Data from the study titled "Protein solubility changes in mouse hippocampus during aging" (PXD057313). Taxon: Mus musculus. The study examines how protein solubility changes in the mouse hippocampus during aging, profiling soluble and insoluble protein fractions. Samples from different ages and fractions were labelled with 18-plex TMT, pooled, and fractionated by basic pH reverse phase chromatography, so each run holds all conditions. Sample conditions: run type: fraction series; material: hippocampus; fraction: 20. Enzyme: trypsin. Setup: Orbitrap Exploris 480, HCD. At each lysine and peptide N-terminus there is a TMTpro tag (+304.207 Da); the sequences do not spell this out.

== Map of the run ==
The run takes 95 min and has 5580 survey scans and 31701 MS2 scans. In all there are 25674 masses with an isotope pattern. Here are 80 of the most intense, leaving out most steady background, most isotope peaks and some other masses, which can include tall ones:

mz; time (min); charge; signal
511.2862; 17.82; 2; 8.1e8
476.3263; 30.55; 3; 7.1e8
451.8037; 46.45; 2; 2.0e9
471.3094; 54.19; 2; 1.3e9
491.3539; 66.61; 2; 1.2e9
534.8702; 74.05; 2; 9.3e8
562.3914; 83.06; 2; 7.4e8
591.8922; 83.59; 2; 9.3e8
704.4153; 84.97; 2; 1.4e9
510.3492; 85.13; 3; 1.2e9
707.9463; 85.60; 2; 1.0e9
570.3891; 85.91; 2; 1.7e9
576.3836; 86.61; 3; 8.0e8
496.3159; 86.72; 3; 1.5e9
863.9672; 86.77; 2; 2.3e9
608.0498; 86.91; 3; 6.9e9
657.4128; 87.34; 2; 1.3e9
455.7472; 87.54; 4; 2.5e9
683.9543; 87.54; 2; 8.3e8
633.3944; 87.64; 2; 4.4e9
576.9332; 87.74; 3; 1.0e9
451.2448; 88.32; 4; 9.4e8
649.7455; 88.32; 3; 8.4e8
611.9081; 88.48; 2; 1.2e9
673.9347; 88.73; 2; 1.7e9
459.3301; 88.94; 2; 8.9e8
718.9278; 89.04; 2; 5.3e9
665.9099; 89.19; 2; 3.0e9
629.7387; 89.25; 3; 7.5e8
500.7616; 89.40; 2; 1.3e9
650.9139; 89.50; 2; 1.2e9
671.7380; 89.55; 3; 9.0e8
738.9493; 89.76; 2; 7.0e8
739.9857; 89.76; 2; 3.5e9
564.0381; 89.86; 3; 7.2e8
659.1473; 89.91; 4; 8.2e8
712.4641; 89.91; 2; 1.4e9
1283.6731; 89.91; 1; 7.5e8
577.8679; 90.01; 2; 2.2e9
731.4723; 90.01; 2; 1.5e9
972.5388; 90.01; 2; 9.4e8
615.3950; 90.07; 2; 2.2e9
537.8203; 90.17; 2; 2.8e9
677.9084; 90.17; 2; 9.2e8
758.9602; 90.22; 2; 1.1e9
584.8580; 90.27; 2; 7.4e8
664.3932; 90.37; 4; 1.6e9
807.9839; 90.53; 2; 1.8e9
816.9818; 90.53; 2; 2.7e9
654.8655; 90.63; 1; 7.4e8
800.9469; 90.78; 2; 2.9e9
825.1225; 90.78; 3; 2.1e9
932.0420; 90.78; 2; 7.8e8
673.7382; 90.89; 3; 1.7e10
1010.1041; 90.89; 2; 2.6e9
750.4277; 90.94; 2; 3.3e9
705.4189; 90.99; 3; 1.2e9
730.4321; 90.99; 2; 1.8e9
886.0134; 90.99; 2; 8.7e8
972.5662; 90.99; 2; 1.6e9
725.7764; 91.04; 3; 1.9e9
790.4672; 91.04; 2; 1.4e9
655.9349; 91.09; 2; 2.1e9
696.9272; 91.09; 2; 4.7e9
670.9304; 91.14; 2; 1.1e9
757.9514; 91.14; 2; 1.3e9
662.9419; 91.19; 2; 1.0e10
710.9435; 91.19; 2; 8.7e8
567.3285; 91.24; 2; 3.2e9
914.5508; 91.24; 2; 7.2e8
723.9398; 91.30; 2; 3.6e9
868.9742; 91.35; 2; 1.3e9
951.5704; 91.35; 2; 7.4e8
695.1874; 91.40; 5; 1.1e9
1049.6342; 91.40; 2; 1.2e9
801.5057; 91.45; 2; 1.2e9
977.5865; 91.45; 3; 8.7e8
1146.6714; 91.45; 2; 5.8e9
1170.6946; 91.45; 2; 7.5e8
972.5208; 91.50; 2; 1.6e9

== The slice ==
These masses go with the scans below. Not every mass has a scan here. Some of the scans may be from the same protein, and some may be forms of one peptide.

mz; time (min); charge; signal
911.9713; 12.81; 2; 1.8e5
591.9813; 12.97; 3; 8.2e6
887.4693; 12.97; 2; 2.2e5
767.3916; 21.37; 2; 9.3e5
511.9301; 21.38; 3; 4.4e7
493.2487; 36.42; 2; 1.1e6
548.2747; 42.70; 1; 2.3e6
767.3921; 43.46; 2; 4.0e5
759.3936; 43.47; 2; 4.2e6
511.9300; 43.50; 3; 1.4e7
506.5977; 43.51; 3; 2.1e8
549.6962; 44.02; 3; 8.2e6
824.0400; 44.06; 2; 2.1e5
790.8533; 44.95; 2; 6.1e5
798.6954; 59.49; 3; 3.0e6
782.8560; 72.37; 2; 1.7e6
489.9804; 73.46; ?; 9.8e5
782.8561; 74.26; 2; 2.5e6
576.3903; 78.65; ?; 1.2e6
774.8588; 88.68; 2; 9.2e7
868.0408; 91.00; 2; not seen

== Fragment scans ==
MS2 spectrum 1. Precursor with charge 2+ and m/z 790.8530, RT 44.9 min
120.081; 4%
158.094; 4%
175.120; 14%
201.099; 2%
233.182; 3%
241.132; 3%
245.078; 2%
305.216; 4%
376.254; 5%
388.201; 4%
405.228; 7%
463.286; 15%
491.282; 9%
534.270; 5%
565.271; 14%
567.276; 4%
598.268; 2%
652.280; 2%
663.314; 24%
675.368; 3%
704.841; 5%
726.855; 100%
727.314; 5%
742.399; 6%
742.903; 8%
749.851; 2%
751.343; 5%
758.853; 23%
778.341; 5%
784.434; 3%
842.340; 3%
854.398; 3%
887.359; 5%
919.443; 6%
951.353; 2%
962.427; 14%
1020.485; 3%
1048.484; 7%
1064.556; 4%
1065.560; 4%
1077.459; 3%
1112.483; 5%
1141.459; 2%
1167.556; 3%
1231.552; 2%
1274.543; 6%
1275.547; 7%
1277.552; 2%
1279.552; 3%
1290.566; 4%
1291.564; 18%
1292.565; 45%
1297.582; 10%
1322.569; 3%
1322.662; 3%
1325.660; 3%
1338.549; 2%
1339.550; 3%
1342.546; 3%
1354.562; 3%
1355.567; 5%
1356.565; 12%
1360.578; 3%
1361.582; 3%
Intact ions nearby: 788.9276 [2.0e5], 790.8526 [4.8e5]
Ions assigned: 663.314 = y5-CH4SO | 758.853 = precursor-CH4SO^2 | 463.286 = a2 | 175.120 = y1 | 491.282 = b2 | 1048.484 = b7-CH4SO | 405.228 = y3-CH4SO | 919.443 = b6-CH4SO | 727.314 = y5 | 778.341 = y6-CH4SO | 376.254 = b1 | 1112.483 = b7 | 534.270 = y4-CH4SO | 158.094 = y1-NH3 | 305.216 = intact tag | 120.081 = immonium F | 842.340 = y6 | 854.398 = b5 | 675.368 = b4-CH4SO | 598.268 = y4 | 1141.459 = y9-CH4SO
Top hit: ADM[+15.9949]TDEEFM[+15.9949]R, probability 0.90

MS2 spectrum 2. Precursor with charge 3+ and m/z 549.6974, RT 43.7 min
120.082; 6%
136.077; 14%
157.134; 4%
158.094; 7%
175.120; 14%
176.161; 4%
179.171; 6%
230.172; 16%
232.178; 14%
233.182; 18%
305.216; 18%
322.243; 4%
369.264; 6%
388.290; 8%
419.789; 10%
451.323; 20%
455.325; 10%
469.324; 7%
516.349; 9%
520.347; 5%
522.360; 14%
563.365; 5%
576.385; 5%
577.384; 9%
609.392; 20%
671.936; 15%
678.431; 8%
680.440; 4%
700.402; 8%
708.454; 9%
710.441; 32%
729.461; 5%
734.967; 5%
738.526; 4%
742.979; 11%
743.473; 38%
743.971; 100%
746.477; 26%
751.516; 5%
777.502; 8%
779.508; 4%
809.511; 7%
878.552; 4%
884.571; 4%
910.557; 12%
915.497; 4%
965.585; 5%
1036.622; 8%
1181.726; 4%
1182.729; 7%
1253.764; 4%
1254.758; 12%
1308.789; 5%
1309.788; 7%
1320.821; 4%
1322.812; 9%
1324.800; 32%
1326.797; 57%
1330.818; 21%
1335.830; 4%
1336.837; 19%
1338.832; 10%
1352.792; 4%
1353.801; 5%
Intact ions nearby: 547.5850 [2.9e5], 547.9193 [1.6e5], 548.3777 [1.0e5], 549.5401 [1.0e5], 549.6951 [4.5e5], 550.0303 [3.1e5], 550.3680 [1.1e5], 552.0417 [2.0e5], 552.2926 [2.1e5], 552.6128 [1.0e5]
Ions assigned: 710.441 = y4 | 451.323 = y1 | 609.392 = y3 | 305.216 = intact tag | 522.360 = y2 | 910.557 = y6 | 419.789 = b2^2 | 469.324 = b3^2 | 809.511 = y5 | 369.264 = b1^2 | 563.365 = b5^2
Top hit: KTVTSAK, probability 0.99

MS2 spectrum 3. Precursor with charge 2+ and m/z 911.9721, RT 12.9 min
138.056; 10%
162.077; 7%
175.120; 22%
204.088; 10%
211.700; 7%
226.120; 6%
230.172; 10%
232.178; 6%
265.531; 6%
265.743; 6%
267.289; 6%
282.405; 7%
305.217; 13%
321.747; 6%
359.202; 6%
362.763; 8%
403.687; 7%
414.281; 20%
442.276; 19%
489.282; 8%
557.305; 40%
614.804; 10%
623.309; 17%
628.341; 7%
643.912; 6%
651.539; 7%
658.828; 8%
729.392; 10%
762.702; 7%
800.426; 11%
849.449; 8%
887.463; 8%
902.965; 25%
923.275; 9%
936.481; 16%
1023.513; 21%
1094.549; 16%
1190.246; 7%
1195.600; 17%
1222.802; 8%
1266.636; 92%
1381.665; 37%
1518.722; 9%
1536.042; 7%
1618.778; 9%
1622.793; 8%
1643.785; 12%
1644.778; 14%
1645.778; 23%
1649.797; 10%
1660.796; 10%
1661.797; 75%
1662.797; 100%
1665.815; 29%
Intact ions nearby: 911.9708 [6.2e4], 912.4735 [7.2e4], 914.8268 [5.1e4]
Ions assigned: 1266.636 = y14 | 557.305 = b2 | 1381.665 = y15 | 902.965 = precursor-H2O^2 | 175.120 = y1 | 1023.513 = y11 | 414.281 = a1 | 442.276 = b1 | 1195.600 = y13 | 623.309 = b10-H2O^2 | 936.481 = y10 | 1094.549 = y12 | 305.217 = intact tag | 800.426 = b5 | 729.392 = b4 | 658.828 = b11-H2O^2 | 489.282 = y5 | 887.463 = b6 | 849.449 = y9 | 628.341 = b3
Top hit: HDATASSSTTAAATAR, probability 0.99

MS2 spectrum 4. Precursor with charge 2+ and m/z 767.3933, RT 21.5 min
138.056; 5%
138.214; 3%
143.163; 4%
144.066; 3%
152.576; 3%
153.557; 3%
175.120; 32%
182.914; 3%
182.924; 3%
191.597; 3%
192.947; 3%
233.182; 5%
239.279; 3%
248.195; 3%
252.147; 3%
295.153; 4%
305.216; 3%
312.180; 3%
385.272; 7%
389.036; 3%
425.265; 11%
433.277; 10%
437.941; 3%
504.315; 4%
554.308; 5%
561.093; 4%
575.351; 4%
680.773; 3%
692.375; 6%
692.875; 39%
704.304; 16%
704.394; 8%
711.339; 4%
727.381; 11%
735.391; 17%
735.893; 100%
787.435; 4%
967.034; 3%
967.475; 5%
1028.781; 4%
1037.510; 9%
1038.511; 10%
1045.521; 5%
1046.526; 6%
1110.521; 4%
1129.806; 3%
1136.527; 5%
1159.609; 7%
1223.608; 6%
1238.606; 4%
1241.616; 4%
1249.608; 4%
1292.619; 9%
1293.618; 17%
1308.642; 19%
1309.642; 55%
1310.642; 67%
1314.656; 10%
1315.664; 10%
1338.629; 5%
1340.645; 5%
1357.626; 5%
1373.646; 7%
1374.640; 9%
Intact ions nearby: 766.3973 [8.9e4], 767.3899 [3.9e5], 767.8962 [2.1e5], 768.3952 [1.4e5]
Ions assigned: 175.120 = y1 | 735.391 = precursor-CH4SO^2 | 425.265 = y3 | 433.277 = b1 | 1038.511 = y9-CH4SO M+1 | 1037.510 = y9-CH4SO | 704.394 = b4 | 1046.526 = b7-CH4SO M+1 | 554.308 = y4 | 1045.521 = b7-CH4SO | 575.351 = b3 | 504.315 = b2 | 787.435 = b5-CH4SO | 295.153 = y2-NH3 | 305.216 = intact tag | 312.180 = y2
Top hit: QAAEM[+15.9949]EELHR, probability 0.90

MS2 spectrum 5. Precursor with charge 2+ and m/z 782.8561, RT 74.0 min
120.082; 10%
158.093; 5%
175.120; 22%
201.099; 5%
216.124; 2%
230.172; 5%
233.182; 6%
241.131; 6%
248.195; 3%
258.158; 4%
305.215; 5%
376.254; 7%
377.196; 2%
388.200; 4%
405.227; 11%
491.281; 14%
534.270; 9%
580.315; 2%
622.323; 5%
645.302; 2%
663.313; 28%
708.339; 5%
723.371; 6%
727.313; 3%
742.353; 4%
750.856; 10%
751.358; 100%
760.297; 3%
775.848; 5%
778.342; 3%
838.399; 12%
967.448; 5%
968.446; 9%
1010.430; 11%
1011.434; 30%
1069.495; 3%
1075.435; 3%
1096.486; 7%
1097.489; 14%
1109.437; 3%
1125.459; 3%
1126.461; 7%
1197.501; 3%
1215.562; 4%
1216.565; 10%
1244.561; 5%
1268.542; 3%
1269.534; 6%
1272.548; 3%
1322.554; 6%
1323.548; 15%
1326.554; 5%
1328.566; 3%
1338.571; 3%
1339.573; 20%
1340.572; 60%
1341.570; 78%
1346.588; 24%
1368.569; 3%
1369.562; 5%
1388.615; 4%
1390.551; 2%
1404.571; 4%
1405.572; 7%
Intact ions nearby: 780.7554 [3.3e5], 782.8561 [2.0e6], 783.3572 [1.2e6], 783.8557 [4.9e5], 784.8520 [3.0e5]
Relative to scan 1, the neutral mass is about 15.99 Da lighter. Recurring here: scan 1's b1, b2, y1 and y5. Moved by the same mass: that scan's b5 to 838.399, b7 to 1096.486.
Ions assigned: 663.313 = y5-CH4SO | 175.120 = y1 | 491.281 = b2 | 838.399 = b5 | 1010.430 = y8-CH4SO | 405.227 = y3-CH4SO | 750.856 = precursor-CH4SO^2 | 120.082 = immonium F | 534.270 = y4-CH4SO | 1096.486 = b7 | 376.254 = b1 | 723.371 = b4 | 305.215 = intact tag | 622.323 = b3 | 967.448 = b6 | 158.093 = y1-NH3 | 258.158 = y2-CH4SO | 727.313 = y5 | 1125.459 = y9-CH4SO | 778.342 = y6-CH4SO
Top hit: ADMTDEEFM[+15.9949]R, probability 0.90

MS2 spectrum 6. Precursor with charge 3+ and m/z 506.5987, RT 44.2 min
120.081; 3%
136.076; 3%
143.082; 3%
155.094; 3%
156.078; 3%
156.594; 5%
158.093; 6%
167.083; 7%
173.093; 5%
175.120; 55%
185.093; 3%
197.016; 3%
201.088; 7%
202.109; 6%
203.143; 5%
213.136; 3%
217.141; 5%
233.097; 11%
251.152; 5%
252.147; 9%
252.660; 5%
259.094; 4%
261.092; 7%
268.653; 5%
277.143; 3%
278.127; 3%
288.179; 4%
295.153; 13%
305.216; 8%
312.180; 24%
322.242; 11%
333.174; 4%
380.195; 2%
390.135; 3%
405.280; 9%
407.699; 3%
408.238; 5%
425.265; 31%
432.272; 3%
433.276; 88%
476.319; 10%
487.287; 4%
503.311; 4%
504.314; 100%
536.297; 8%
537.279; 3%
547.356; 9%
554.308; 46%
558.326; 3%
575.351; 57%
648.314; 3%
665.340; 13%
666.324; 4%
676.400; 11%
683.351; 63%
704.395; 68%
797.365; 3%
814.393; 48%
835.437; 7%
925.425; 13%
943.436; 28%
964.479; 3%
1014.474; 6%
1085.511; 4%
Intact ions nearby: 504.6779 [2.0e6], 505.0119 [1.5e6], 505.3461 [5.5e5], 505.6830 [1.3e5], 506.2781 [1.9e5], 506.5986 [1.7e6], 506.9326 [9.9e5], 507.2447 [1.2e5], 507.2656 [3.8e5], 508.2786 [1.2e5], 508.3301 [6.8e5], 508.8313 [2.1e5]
Compared with scan 4, the neutral mass is about 16.00 Da lighter. Shared peaks include scan 4's b1, b2, b3, b4, y1, y2, y3 and y4.
Ions assigned: 504.314 = b2 | 433.276 = b1 | 704.395 = b4 | 683.351 = y5 | 575.351 = b3 | 175.120 = y1 | 814.393 = y6 | 554.308 = y4 | 425.265 = y3 | 943.436 = y7 | 312.180 = y2 | 665.340 = y5-H2O | 295.153 = y2-NH3 | 925.425 = y7-H2O | 233.097 = int(EM-CO) | 676.400 = a4 | 476.319 = a2 | 405.280 = a1 | 547.356 = a3 | 305.216 = intact tag | 536.297 = y4-H2O | 201.088 = int(AE) | 835.437 = b5 | 261.092 = int(EM) | 1014.474 = y8 | 158.093 = y1-NH3 | 251.152 = int(LH) | 408.238 = y3-NH3 | 173.093 = int(AE-CO) | 268.653 = y4-H2O^2 | 156.594 = y2^2 | 666.324 = y5-NH3 | 1085.511 = y9 | 487.287 = b2-NH3 | 259.094 = int(EE) | 333.174 = y5-H2O^2 | 390.135 = int(EME) | 537.279 = y4-NH3 | 964.479 = b6 | 797.365 = y6-NH3 | 407.699 = y6^2 | 558.326 = b3-NH3 | 213.136 = y3^2 | 143.082 = int(AA) | 380.195 = int(ELH)
Top hit: QAAEMEELHR, probability 0.99

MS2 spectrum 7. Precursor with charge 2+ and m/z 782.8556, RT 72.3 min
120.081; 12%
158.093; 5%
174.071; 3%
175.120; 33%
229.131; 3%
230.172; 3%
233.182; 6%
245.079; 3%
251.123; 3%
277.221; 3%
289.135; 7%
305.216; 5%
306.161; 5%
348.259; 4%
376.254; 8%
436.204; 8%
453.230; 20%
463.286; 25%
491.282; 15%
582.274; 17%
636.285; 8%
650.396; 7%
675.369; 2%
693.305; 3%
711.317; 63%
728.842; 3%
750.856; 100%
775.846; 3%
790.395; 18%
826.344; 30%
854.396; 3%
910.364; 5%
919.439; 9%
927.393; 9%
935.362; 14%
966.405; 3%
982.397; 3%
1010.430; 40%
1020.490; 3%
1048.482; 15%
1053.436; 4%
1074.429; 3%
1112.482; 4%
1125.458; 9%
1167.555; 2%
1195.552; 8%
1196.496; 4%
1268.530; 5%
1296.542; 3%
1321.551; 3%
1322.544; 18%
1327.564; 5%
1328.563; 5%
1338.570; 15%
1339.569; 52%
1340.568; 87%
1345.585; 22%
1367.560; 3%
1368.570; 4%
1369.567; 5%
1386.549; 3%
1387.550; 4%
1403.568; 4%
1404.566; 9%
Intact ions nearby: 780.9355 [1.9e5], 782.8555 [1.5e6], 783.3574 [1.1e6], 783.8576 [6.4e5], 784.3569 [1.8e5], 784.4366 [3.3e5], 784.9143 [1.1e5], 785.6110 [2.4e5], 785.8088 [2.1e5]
The same precursor as scan 5, but 2 min earlier. A modification may sit on another residue here, which would move the fragments between the two sites. Recurring here: that scan's b1, b2 and y1.
Ions assigned: 750.856 = precursor-CH4SO^2 | 711.317 = y5 | 1010.430 = y8-CH4SO | 175.120 = y1 | 826.344 = y6 | 463.286 = a2 | 453.230 = y3 | 790.395 = b5-CH4SO | 582.274 = y4 | 1048.482 = b7-CH4SO | 491.282 = b2 | 120.081 = immonium F | 919.439 = b6-CH4SO | 927.393 = y7 | 1125.458 = y9-CH4SO | 436.204 = y3-NH3 | 376.254 = b1 | 1195.552 = b8-CH4SO | 289.135 = y2-NH3 | 910.364 = y7-NH3 | 306.161 = y2 | 158.093 = y1-NH3 | 305.216 = intact tag | 348.259 = a1 | 1112.482 = b7 | 693.305 = y5-H2O | 1074.429 = y8 | 854.396 = b5 | 675.369 = b4-CH4SO
Top hit: ADM[+15.9949]TDEEFMR, probability 0.99

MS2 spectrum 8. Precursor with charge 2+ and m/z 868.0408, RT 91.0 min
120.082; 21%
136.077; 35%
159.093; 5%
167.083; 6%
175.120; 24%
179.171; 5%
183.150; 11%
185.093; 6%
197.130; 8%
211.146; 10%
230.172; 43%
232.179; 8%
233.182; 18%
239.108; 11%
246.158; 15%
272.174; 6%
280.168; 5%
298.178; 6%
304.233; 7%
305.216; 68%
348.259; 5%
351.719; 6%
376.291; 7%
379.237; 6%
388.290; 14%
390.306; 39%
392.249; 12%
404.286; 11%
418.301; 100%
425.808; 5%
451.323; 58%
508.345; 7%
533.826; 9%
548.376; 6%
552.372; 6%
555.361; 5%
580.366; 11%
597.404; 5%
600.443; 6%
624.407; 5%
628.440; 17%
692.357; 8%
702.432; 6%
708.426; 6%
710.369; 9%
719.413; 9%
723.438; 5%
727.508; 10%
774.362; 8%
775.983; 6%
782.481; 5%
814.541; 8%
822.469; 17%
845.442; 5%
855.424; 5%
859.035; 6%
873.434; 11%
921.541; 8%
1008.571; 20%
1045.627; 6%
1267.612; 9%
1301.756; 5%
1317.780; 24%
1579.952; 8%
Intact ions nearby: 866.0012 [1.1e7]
Ions assigned: 418.301 = b1 | 305.216 = intact tag | 451.323 = y1 | 390.306 = a1 | 1317.780 = y9 | 1008.571 = y6 | 822.469 = y4 | 628.440 = b3 | 580.366 = y2 | 727.508 = b4 | 921.541 = y5 | 814.541 = b5 | 859.035 = precursor-H2O^2 | 708.426 = y3 | 600.443 = a3
Top hit: LPLVSVNQEK, probability 0.99

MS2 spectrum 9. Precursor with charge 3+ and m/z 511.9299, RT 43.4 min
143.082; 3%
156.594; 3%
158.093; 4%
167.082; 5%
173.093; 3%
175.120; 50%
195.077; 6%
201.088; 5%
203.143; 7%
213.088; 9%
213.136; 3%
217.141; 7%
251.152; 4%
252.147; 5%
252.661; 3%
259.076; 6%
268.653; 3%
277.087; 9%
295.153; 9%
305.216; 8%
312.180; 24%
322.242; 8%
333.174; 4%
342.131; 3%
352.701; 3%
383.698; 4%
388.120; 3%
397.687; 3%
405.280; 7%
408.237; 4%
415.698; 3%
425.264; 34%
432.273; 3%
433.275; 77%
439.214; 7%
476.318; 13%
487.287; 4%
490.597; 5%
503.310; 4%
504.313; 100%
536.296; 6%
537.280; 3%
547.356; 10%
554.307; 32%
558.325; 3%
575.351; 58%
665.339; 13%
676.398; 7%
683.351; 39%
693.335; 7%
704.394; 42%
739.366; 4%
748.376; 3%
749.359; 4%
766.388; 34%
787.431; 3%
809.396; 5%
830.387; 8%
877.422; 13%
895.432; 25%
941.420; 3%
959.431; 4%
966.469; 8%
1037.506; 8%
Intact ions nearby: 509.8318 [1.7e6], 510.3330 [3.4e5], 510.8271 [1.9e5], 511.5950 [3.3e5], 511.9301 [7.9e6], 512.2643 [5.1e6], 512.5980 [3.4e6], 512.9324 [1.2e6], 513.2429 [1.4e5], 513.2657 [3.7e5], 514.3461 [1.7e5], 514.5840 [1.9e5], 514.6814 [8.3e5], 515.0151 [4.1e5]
The same neutral mass as scan 4, in a different charge state, but 22 min later. Shared peaks include that scan's b1, b2, b3, b4, y1, y2, y3 and y4.
Ions assigned: 504.313 = b2 | 433.275 = b1 | 575.351 = b3 | 175.120 = y1 | 704.394 = b4 | 683.351 = y5 | 425.264 = y3 | 766.388 = y6-CH4SO | 554.307 = y4 | 895.432 = y7-CH4SO | 312.180 = y2 | 665.339 = y5-H2O | 476.318 = a2 | 547.356 = a3 | 277.087 = int(EM[+15.9949]) | 295.153 = y2-NH3 | 1037.506 = y9-CH4SO | 966.469 = y8-CH4SO | 830.387 = y6 | 305.216 = intact tag | 405.280 = a1 | 676.398 = a4 | 536.296 = y4-H2O | 259.076 = int(EM[+15.9949]-H2O) | 201.088 = int(AE) | 490.597 = precursor-CH4SO^3 | 251.152 = int(LH) | 408.237 = y3-NH3 | 383.698 = y6-CH4SO^2 | 333.174 = y5-H2O^2 | 158.093 = y1-NH3 | 487.287 = b2-NH3 | 959.431 = y7 | 143.082 = int(AA) | 268.653 = y4-H2O^2 | 213.136 = y3^2 | 156.594 = y2^2 | 787.431 = b5-CH4SO | 941.420 = y7-H2O | 415.698 = y6^2 | 558.325 = b3-NH3 | 173.093 = int(AE-CO) | 537.280 = y4-NH3
Top hit: QAAEM[+15.9949]EELHR, probability 0.99

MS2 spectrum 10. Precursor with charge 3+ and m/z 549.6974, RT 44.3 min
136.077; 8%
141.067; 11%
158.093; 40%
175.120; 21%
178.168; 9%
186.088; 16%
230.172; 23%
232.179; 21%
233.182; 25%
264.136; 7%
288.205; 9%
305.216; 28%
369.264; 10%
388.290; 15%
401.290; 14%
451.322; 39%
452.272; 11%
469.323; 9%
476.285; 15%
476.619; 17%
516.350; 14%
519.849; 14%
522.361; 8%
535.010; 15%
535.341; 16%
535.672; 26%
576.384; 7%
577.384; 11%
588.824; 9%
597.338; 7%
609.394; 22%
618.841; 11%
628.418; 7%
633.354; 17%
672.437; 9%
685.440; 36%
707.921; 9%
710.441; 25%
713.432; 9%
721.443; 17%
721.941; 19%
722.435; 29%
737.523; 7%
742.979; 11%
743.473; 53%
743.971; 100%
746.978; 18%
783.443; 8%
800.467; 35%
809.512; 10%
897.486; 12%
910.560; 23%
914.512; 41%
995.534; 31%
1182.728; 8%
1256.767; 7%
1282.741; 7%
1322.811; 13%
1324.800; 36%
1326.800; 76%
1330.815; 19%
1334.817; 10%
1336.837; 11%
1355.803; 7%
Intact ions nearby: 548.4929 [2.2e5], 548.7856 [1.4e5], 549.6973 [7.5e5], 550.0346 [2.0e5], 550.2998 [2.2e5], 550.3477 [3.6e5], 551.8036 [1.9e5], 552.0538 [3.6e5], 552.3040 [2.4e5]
The same precursor as scan 2. Recurring here: scan 2's b1^2, b3^2, y1, y2, y3, y4, y5 and y6.
Ions assigned: 451.322 = y1 | 305.216 = intact tag | 710.441 = y4 | 910.560 = y6 | 609.394 = y3 | 519.849 = b4^2 | 369.264 = b1^2 | 809.512 = y5 | 469.323 = b3^2 | 522.361 = y2 | 737.523 = b1
Top hit: KTVTSAK, probability 0.90

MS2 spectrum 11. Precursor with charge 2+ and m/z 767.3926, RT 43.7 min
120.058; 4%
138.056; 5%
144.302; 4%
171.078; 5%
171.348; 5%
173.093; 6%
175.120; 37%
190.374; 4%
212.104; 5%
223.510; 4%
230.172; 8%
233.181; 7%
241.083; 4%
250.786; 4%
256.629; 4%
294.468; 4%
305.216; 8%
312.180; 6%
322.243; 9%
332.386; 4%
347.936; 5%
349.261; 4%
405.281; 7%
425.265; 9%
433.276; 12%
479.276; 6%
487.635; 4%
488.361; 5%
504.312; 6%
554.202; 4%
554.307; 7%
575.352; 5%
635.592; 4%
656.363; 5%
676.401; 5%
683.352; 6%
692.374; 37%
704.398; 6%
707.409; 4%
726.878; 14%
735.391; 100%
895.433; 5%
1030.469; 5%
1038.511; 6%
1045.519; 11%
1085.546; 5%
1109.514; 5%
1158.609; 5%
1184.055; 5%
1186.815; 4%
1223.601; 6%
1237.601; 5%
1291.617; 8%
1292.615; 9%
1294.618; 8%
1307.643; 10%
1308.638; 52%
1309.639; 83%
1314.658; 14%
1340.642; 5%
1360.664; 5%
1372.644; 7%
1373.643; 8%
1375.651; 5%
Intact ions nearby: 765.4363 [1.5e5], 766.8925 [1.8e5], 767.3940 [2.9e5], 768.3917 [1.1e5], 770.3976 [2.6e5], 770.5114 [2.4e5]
Same precursor as scan 4, but 22 min later. Recurring here: scan 4's b1, b2, b3, b4, y1, y2, y3 and y4.
Ions assigned: 735.391 = precursor-CH4SO^2 | 175.120 = y1 | 433.276 = b1 | 1045.519 = b7-CH4SO | 425.265 = y3 | 305.216 = intact tag | 405.281 = a1 | 554.307 = y4 | 683.352 = y5 | 312.180 = y2 | 504.312 = b2 | 704.398 = b4 | 575.352 = b3 | 676.401 = a4 | 1030.469 = y8 | 895.433 = y7-CH4SO | 1158.609 = b8-CH4SO | 1109.514 = b7
Top hit: QAAEM[+15.9949]EELHR, probability 0.99

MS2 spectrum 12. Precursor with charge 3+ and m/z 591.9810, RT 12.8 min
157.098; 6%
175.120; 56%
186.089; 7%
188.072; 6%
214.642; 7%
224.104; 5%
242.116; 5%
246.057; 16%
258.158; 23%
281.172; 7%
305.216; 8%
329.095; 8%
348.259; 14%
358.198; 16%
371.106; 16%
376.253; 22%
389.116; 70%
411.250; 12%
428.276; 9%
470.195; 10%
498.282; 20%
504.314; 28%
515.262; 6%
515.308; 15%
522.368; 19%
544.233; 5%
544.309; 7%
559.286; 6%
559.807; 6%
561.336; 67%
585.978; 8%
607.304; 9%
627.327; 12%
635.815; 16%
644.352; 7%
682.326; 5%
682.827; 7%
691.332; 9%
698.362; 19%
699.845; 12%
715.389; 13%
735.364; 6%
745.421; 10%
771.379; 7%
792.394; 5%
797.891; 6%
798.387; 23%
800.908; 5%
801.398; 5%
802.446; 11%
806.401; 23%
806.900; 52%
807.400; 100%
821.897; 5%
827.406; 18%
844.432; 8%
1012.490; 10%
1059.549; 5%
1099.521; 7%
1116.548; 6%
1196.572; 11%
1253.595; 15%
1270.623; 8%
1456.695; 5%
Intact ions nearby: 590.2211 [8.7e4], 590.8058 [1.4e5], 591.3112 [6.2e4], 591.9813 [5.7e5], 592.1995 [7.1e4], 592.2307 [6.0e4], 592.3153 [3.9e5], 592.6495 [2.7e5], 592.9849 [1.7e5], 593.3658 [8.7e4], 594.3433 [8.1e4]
Ions assigned: 561.336 = b3 | 175.120 = y1 | 504.314 = b2 | 258.158 = y4^2 | 376.253 = b1 | 498.282 = y4-NH3 | 698.362 = y6-NH3 | 827.406 = y7-NH3 | 358.198 = y6^2 | 635.815 = y12^2 | 515.308 = y4 | 1253.595 = y12-NH3 | 348.259 = a1 | 715.389 = y6 | 627.327 = y5-NH3 | 699.845 = y13^2 | 411.250 = y3-NH3 | 1196.572 = y11-NH3 | 802.446 = b6 | 745.421 = b5 | 1012.490 = y9-NH3 | 691.332 = y13-NH3^2 | 428.276 = y3 | 607.304 = y11^2 | 1270.623 = y12 | 844.432 = y7 | 305.216 = intact tag | 585.978 = precursor-H2O^3 | 1099.521 = y10-NH3 | 644.352 = y5 | 544.309 = b3-NH3 | 214.642 = y3^2 | 186.089 = int(QG) | 1116.548 = y10 | 515.262 = y9^2 | 1059.549 = b8 | 224.104 = int(GPS-H2O) | 242.116 = int(GPS)
Top hit: AQGPSGQEAESPRR, probability 0.99

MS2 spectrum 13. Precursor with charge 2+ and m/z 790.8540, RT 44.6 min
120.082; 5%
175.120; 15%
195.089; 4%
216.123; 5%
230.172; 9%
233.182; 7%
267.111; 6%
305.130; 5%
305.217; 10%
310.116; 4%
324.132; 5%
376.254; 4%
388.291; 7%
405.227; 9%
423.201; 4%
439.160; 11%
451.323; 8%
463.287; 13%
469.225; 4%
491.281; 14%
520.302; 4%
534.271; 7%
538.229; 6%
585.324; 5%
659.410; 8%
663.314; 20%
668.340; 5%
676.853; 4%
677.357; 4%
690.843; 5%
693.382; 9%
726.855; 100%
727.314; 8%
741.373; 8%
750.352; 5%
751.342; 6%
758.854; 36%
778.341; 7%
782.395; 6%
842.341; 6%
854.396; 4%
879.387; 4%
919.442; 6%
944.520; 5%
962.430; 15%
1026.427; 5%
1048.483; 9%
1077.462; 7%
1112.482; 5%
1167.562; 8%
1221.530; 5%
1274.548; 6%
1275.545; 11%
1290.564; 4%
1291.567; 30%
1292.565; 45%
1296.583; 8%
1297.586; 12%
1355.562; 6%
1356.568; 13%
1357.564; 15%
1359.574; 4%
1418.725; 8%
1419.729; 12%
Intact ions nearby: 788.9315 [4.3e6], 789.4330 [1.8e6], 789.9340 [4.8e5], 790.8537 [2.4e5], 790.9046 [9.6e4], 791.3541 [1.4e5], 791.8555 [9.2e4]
Same precursor as scan 1 and at about the same time. Shared peaks include that scan's b1, b2, b5, b7, y1, y5 and y6.
Ions assigned: 758.854 = precursor-CH4SO^2 | 663.314 = y5-CH4SO | 175.120 = y1 | 491.281 = b2 | 463.287 = a2 | 305.217 = intact tag | 1048.483 = b7-CH4SO | 405.227 = y3-CH4SO | 727.314 = y5 | 778.341 = y6-CH4SO | 534.271 = y4-CH4SO | 919.442 = b6-CH4SO | 842.341 = y6 | 1026.427 = y8-CH4SO | 1112.482 = b7 | 305.130 = y2-NH3 | 120.082 = immonium F | 854.396 = b5 | 376.254 = b1 | 879.387 = y7-CH4SO | 469.225 = y3
Top hit: ADM[+15.9949]TDEEFM[+15.9949]R, probability 0.90

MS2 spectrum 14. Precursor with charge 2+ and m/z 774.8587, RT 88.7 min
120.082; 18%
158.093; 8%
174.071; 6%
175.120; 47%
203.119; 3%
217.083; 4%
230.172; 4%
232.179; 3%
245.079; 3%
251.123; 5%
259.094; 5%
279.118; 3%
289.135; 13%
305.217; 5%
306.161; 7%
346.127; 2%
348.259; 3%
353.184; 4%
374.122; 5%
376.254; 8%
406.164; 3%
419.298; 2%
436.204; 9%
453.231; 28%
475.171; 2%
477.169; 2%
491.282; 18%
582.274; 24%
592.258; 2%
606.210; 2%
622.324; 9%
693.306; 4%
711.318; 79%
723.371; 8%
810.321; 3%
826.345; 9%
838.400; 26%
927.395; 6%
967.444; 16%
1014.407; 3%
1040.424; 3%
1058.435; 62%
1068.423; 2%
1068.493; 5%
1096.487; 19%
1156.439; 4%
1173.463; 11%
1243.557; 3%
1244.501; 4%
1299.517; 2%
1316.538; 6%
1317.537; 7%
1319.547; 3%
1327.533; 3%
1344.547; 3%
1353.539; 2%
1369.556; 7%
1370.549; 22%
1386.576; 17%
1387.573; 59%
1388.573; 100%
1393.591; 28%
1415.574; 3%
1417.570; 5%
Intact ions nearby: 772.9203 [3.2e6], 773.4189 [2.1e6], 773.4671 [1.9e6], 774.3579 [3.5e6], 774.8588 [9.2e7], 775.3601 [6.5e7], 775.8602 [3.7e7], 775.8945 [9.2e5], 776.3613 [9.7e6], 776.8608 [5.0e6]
Compared with scan 7, the neutral mass is about 15.99 Da lighter. Shared peaks include that scan's b2, y1, y2, y3, y4, y5, y6 and y7. Shifted by that mass: that scan's b5 to 838.400, b7 to 1096.487, y8 to 1058.435.
Ions assigned: 711.318 = y5 | 1058.435 = y8 | 175.120 = y1 | 453.231 = y3 | 838.400 = b5 | 582.274 = y4 | 1096.487 = b7 | 120.082 = immonium F | 491.282 = b2 | 967.444 = b6 | 289.135 = y2-NH3 | 1173.463 = y9 | 622.324 = b3 | 826.345 = y6 | 436.204 = y3-NH3 | 723.371 = b4 | 376.254 = b1 | 158.093 = y1-NH3 | 306.161 = y2 | 927.395 = y7 | 305.217 = intact tag | 251.123 = int(FM-CO) | 259.094 = int(EE) | 1068.493 = a7 | 374.122 = int(DEE) | 693.306 = y5-H2O | 1156.439 = y9-NH3 | 217.083 = int(TD) | 406.164 = int(EEF) | 245.079 = int(DE) | 1243.557 = b8 | 348.259 = a1 | 1040.424 = y8-H2O | 279.118 = int(FM) | 475.171 = int(TDEE) | 477.169 = int(MTDE) | 346.127 = int(TDE)
Top hit: ADMTDEEFMR, probability 0.99

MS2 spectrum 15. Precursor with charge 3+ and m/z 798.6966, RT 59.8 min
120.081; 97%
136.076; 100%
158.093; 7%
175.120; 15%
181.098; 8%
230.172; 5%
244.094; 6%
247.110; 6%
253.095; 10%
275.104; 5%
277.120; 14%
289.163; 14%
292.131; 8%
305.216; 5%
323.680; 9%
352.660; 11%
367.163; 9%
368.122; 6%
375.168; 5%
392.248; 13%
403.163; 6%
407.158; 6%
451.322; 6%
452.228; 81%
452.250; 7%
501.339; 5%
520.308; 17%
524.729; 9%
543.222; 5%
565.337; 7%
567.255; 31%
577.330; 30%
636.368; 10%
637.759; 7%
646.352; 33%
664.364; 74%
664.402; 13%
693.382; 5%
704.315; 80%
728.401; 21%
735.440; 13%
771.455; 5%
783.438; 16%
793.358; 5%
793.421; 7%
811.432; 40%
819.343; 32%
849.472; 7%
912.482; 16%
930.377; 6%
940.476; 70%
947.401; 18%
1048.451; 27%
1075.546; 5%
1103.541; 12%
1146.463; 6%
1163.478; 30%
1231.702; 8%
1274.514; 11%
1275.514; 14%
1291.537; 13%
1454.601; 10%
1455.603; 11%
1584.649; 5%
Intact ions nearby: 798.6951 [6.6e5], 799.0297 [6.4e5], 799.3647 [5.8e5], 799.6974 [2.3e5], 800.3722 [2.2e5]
Ions assigned: 136.076 = immonium Y | 120.081 = immonium F | 452.228 = y4 | 704.315 = y6 | 664.364 = b4 | 940.476 = b6 | 811.432 = b5 | 646.352 = b4-H2O | 819.343 = y7 | 567.255 = y5 | 577.330 = b3 | 1163.478 = y10 | 1048.451 = y9 | 947.401 = y8 | 520.308 = b2 | 912.482 = a6 | 783.438 = a5 | 175.120 = y1 | 289.163 = y3 | 1275.514 = y11-NH3 M+1 | 277.120 = int(FE) | 392.248 = b1 | 1291.537 = y11 | 1103.541 = b7 | 1455.603 = y12 M+1 | 1274.514 = y11-NH3 | 352.660 = y6^2 | 253.095 = int(DH) | 1454.601 = y12 | 636.368 = a4 | 524.729 = y9^2 | 292.131 = int(YQ) | 158.093 = y1-NH3 | 793.421 = b5-H2O | 637.759 = y11-NH3^2 | 368.122 = int(DHD) | 930.377 = y8-NH3 | 407.158 = int(YQD) | 244.094 = int(QD) | 1075.546 = a7 | 305.216 = intact tag
Top hit: SQGSFEYQDTQDHDYGGR, probability 0.99

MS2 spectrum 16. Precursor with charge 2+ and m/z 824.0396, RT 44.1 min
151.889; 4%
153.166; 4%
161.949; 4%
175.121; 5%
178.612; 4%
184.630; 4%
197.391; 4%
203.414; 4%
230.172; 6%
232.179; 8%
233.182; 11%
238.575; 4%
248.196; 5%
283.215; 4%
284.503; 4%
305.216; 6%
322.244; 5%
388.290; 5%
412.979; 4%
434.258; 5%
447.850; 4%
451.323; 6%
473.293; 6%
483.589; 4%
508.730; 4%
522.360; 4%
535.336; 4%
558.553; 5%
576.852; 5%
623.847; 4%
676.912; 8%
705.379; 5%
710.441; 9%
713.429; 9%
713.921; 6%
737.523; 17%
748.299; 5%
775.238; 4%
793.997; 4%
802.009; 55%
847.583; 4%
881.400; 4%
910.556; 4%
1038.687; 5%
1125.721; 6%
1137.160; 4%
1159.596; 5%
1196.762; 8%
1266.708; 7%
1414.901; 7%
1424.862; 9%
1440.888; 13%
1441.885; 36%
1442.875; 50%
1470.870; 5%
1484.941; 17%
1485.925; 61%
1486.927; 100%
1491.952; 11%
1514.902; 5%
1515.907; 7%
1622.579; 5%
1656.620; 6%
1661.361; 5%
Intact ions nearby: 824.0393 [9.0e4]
Same neutral mass as scan 2, at another charge and at about the same time. The peaks in common include scan 2's y1, y2, y4 and y6.
Ions assigned: 737.523 = b1 | 710.441 = y4 | 1196.762 = b6 | 1125.721 = b5 | 451.323 = y1 | 305.216 = intact tag | 1038.687 = b4 | 522.360 = y2 | 910.556 = y6
Top hit: KTVTSAK, probability 0.90

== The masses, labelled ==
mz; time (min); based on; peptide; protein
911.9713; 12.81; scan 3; HDATASSSTTAAATAR; Bsn
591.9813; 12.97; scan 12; AQGPSGQEAESPRR; Bsn
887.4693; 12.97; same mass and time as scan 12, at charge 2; AQGPSGQEAESPRR; Bsn
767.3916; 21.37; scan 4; QAAEM[+15.9949]EELHR; Bsn (or a close relative)
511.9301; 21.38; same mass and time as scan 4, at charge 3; QAAEM[+15.9949]EELHR; Bsn (or a close relative)
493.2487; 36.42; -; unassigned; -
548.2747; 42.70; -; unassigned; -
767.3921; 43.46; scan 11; QAAEM[+15.9949]EELHR; Bsn (or a close relative)
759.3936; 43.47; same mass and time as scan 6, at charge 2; QAAEMEELHR; Bsn (or a close relative)
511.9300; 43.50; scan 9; QAAEM[+15.9949]EELHR; Bsn (or a close relative)
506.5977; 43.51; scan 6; QAAEMEELHR; Bsn (or a close relative)
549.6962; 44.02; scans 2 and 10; KTVTSAK; Bsn
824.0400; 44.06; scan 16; KTVTSAK; Bsn
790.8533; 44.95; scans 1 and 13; ADM[+15.9949]TDEEFM[+15.9949]R; Bsn
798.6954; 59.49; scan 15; SQGSFEYQDTQDHDYGGR; Bsn
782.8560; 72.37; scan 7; ADM[+15.9949]TDEEFMR; Bsn
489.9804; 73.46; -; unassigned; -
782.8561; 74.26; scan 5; ADMTDEEFM[+15.9949]R; Bsn
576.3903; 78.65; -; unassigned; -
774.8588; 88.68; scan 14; ADMTDEEFMR; Bsn
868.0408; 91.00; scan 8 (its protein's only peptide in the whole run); LPLVSVNQEK; Kcnma1 (rests on one peptide)

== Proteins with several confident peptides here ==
- Scans 1, 2, 3, 4, 5, 6, 7, 9, 10, 11, 12, 13, 14, 15 and 16: 6 peptides of Protein bassoon (Bsn, O88737). These scans cover residues 111-124, 622-628, 849-858, 1121-1130, 1233-1250 and 2653-2668 of its 3942 residues. 1 of the peptides could also come from a close relative.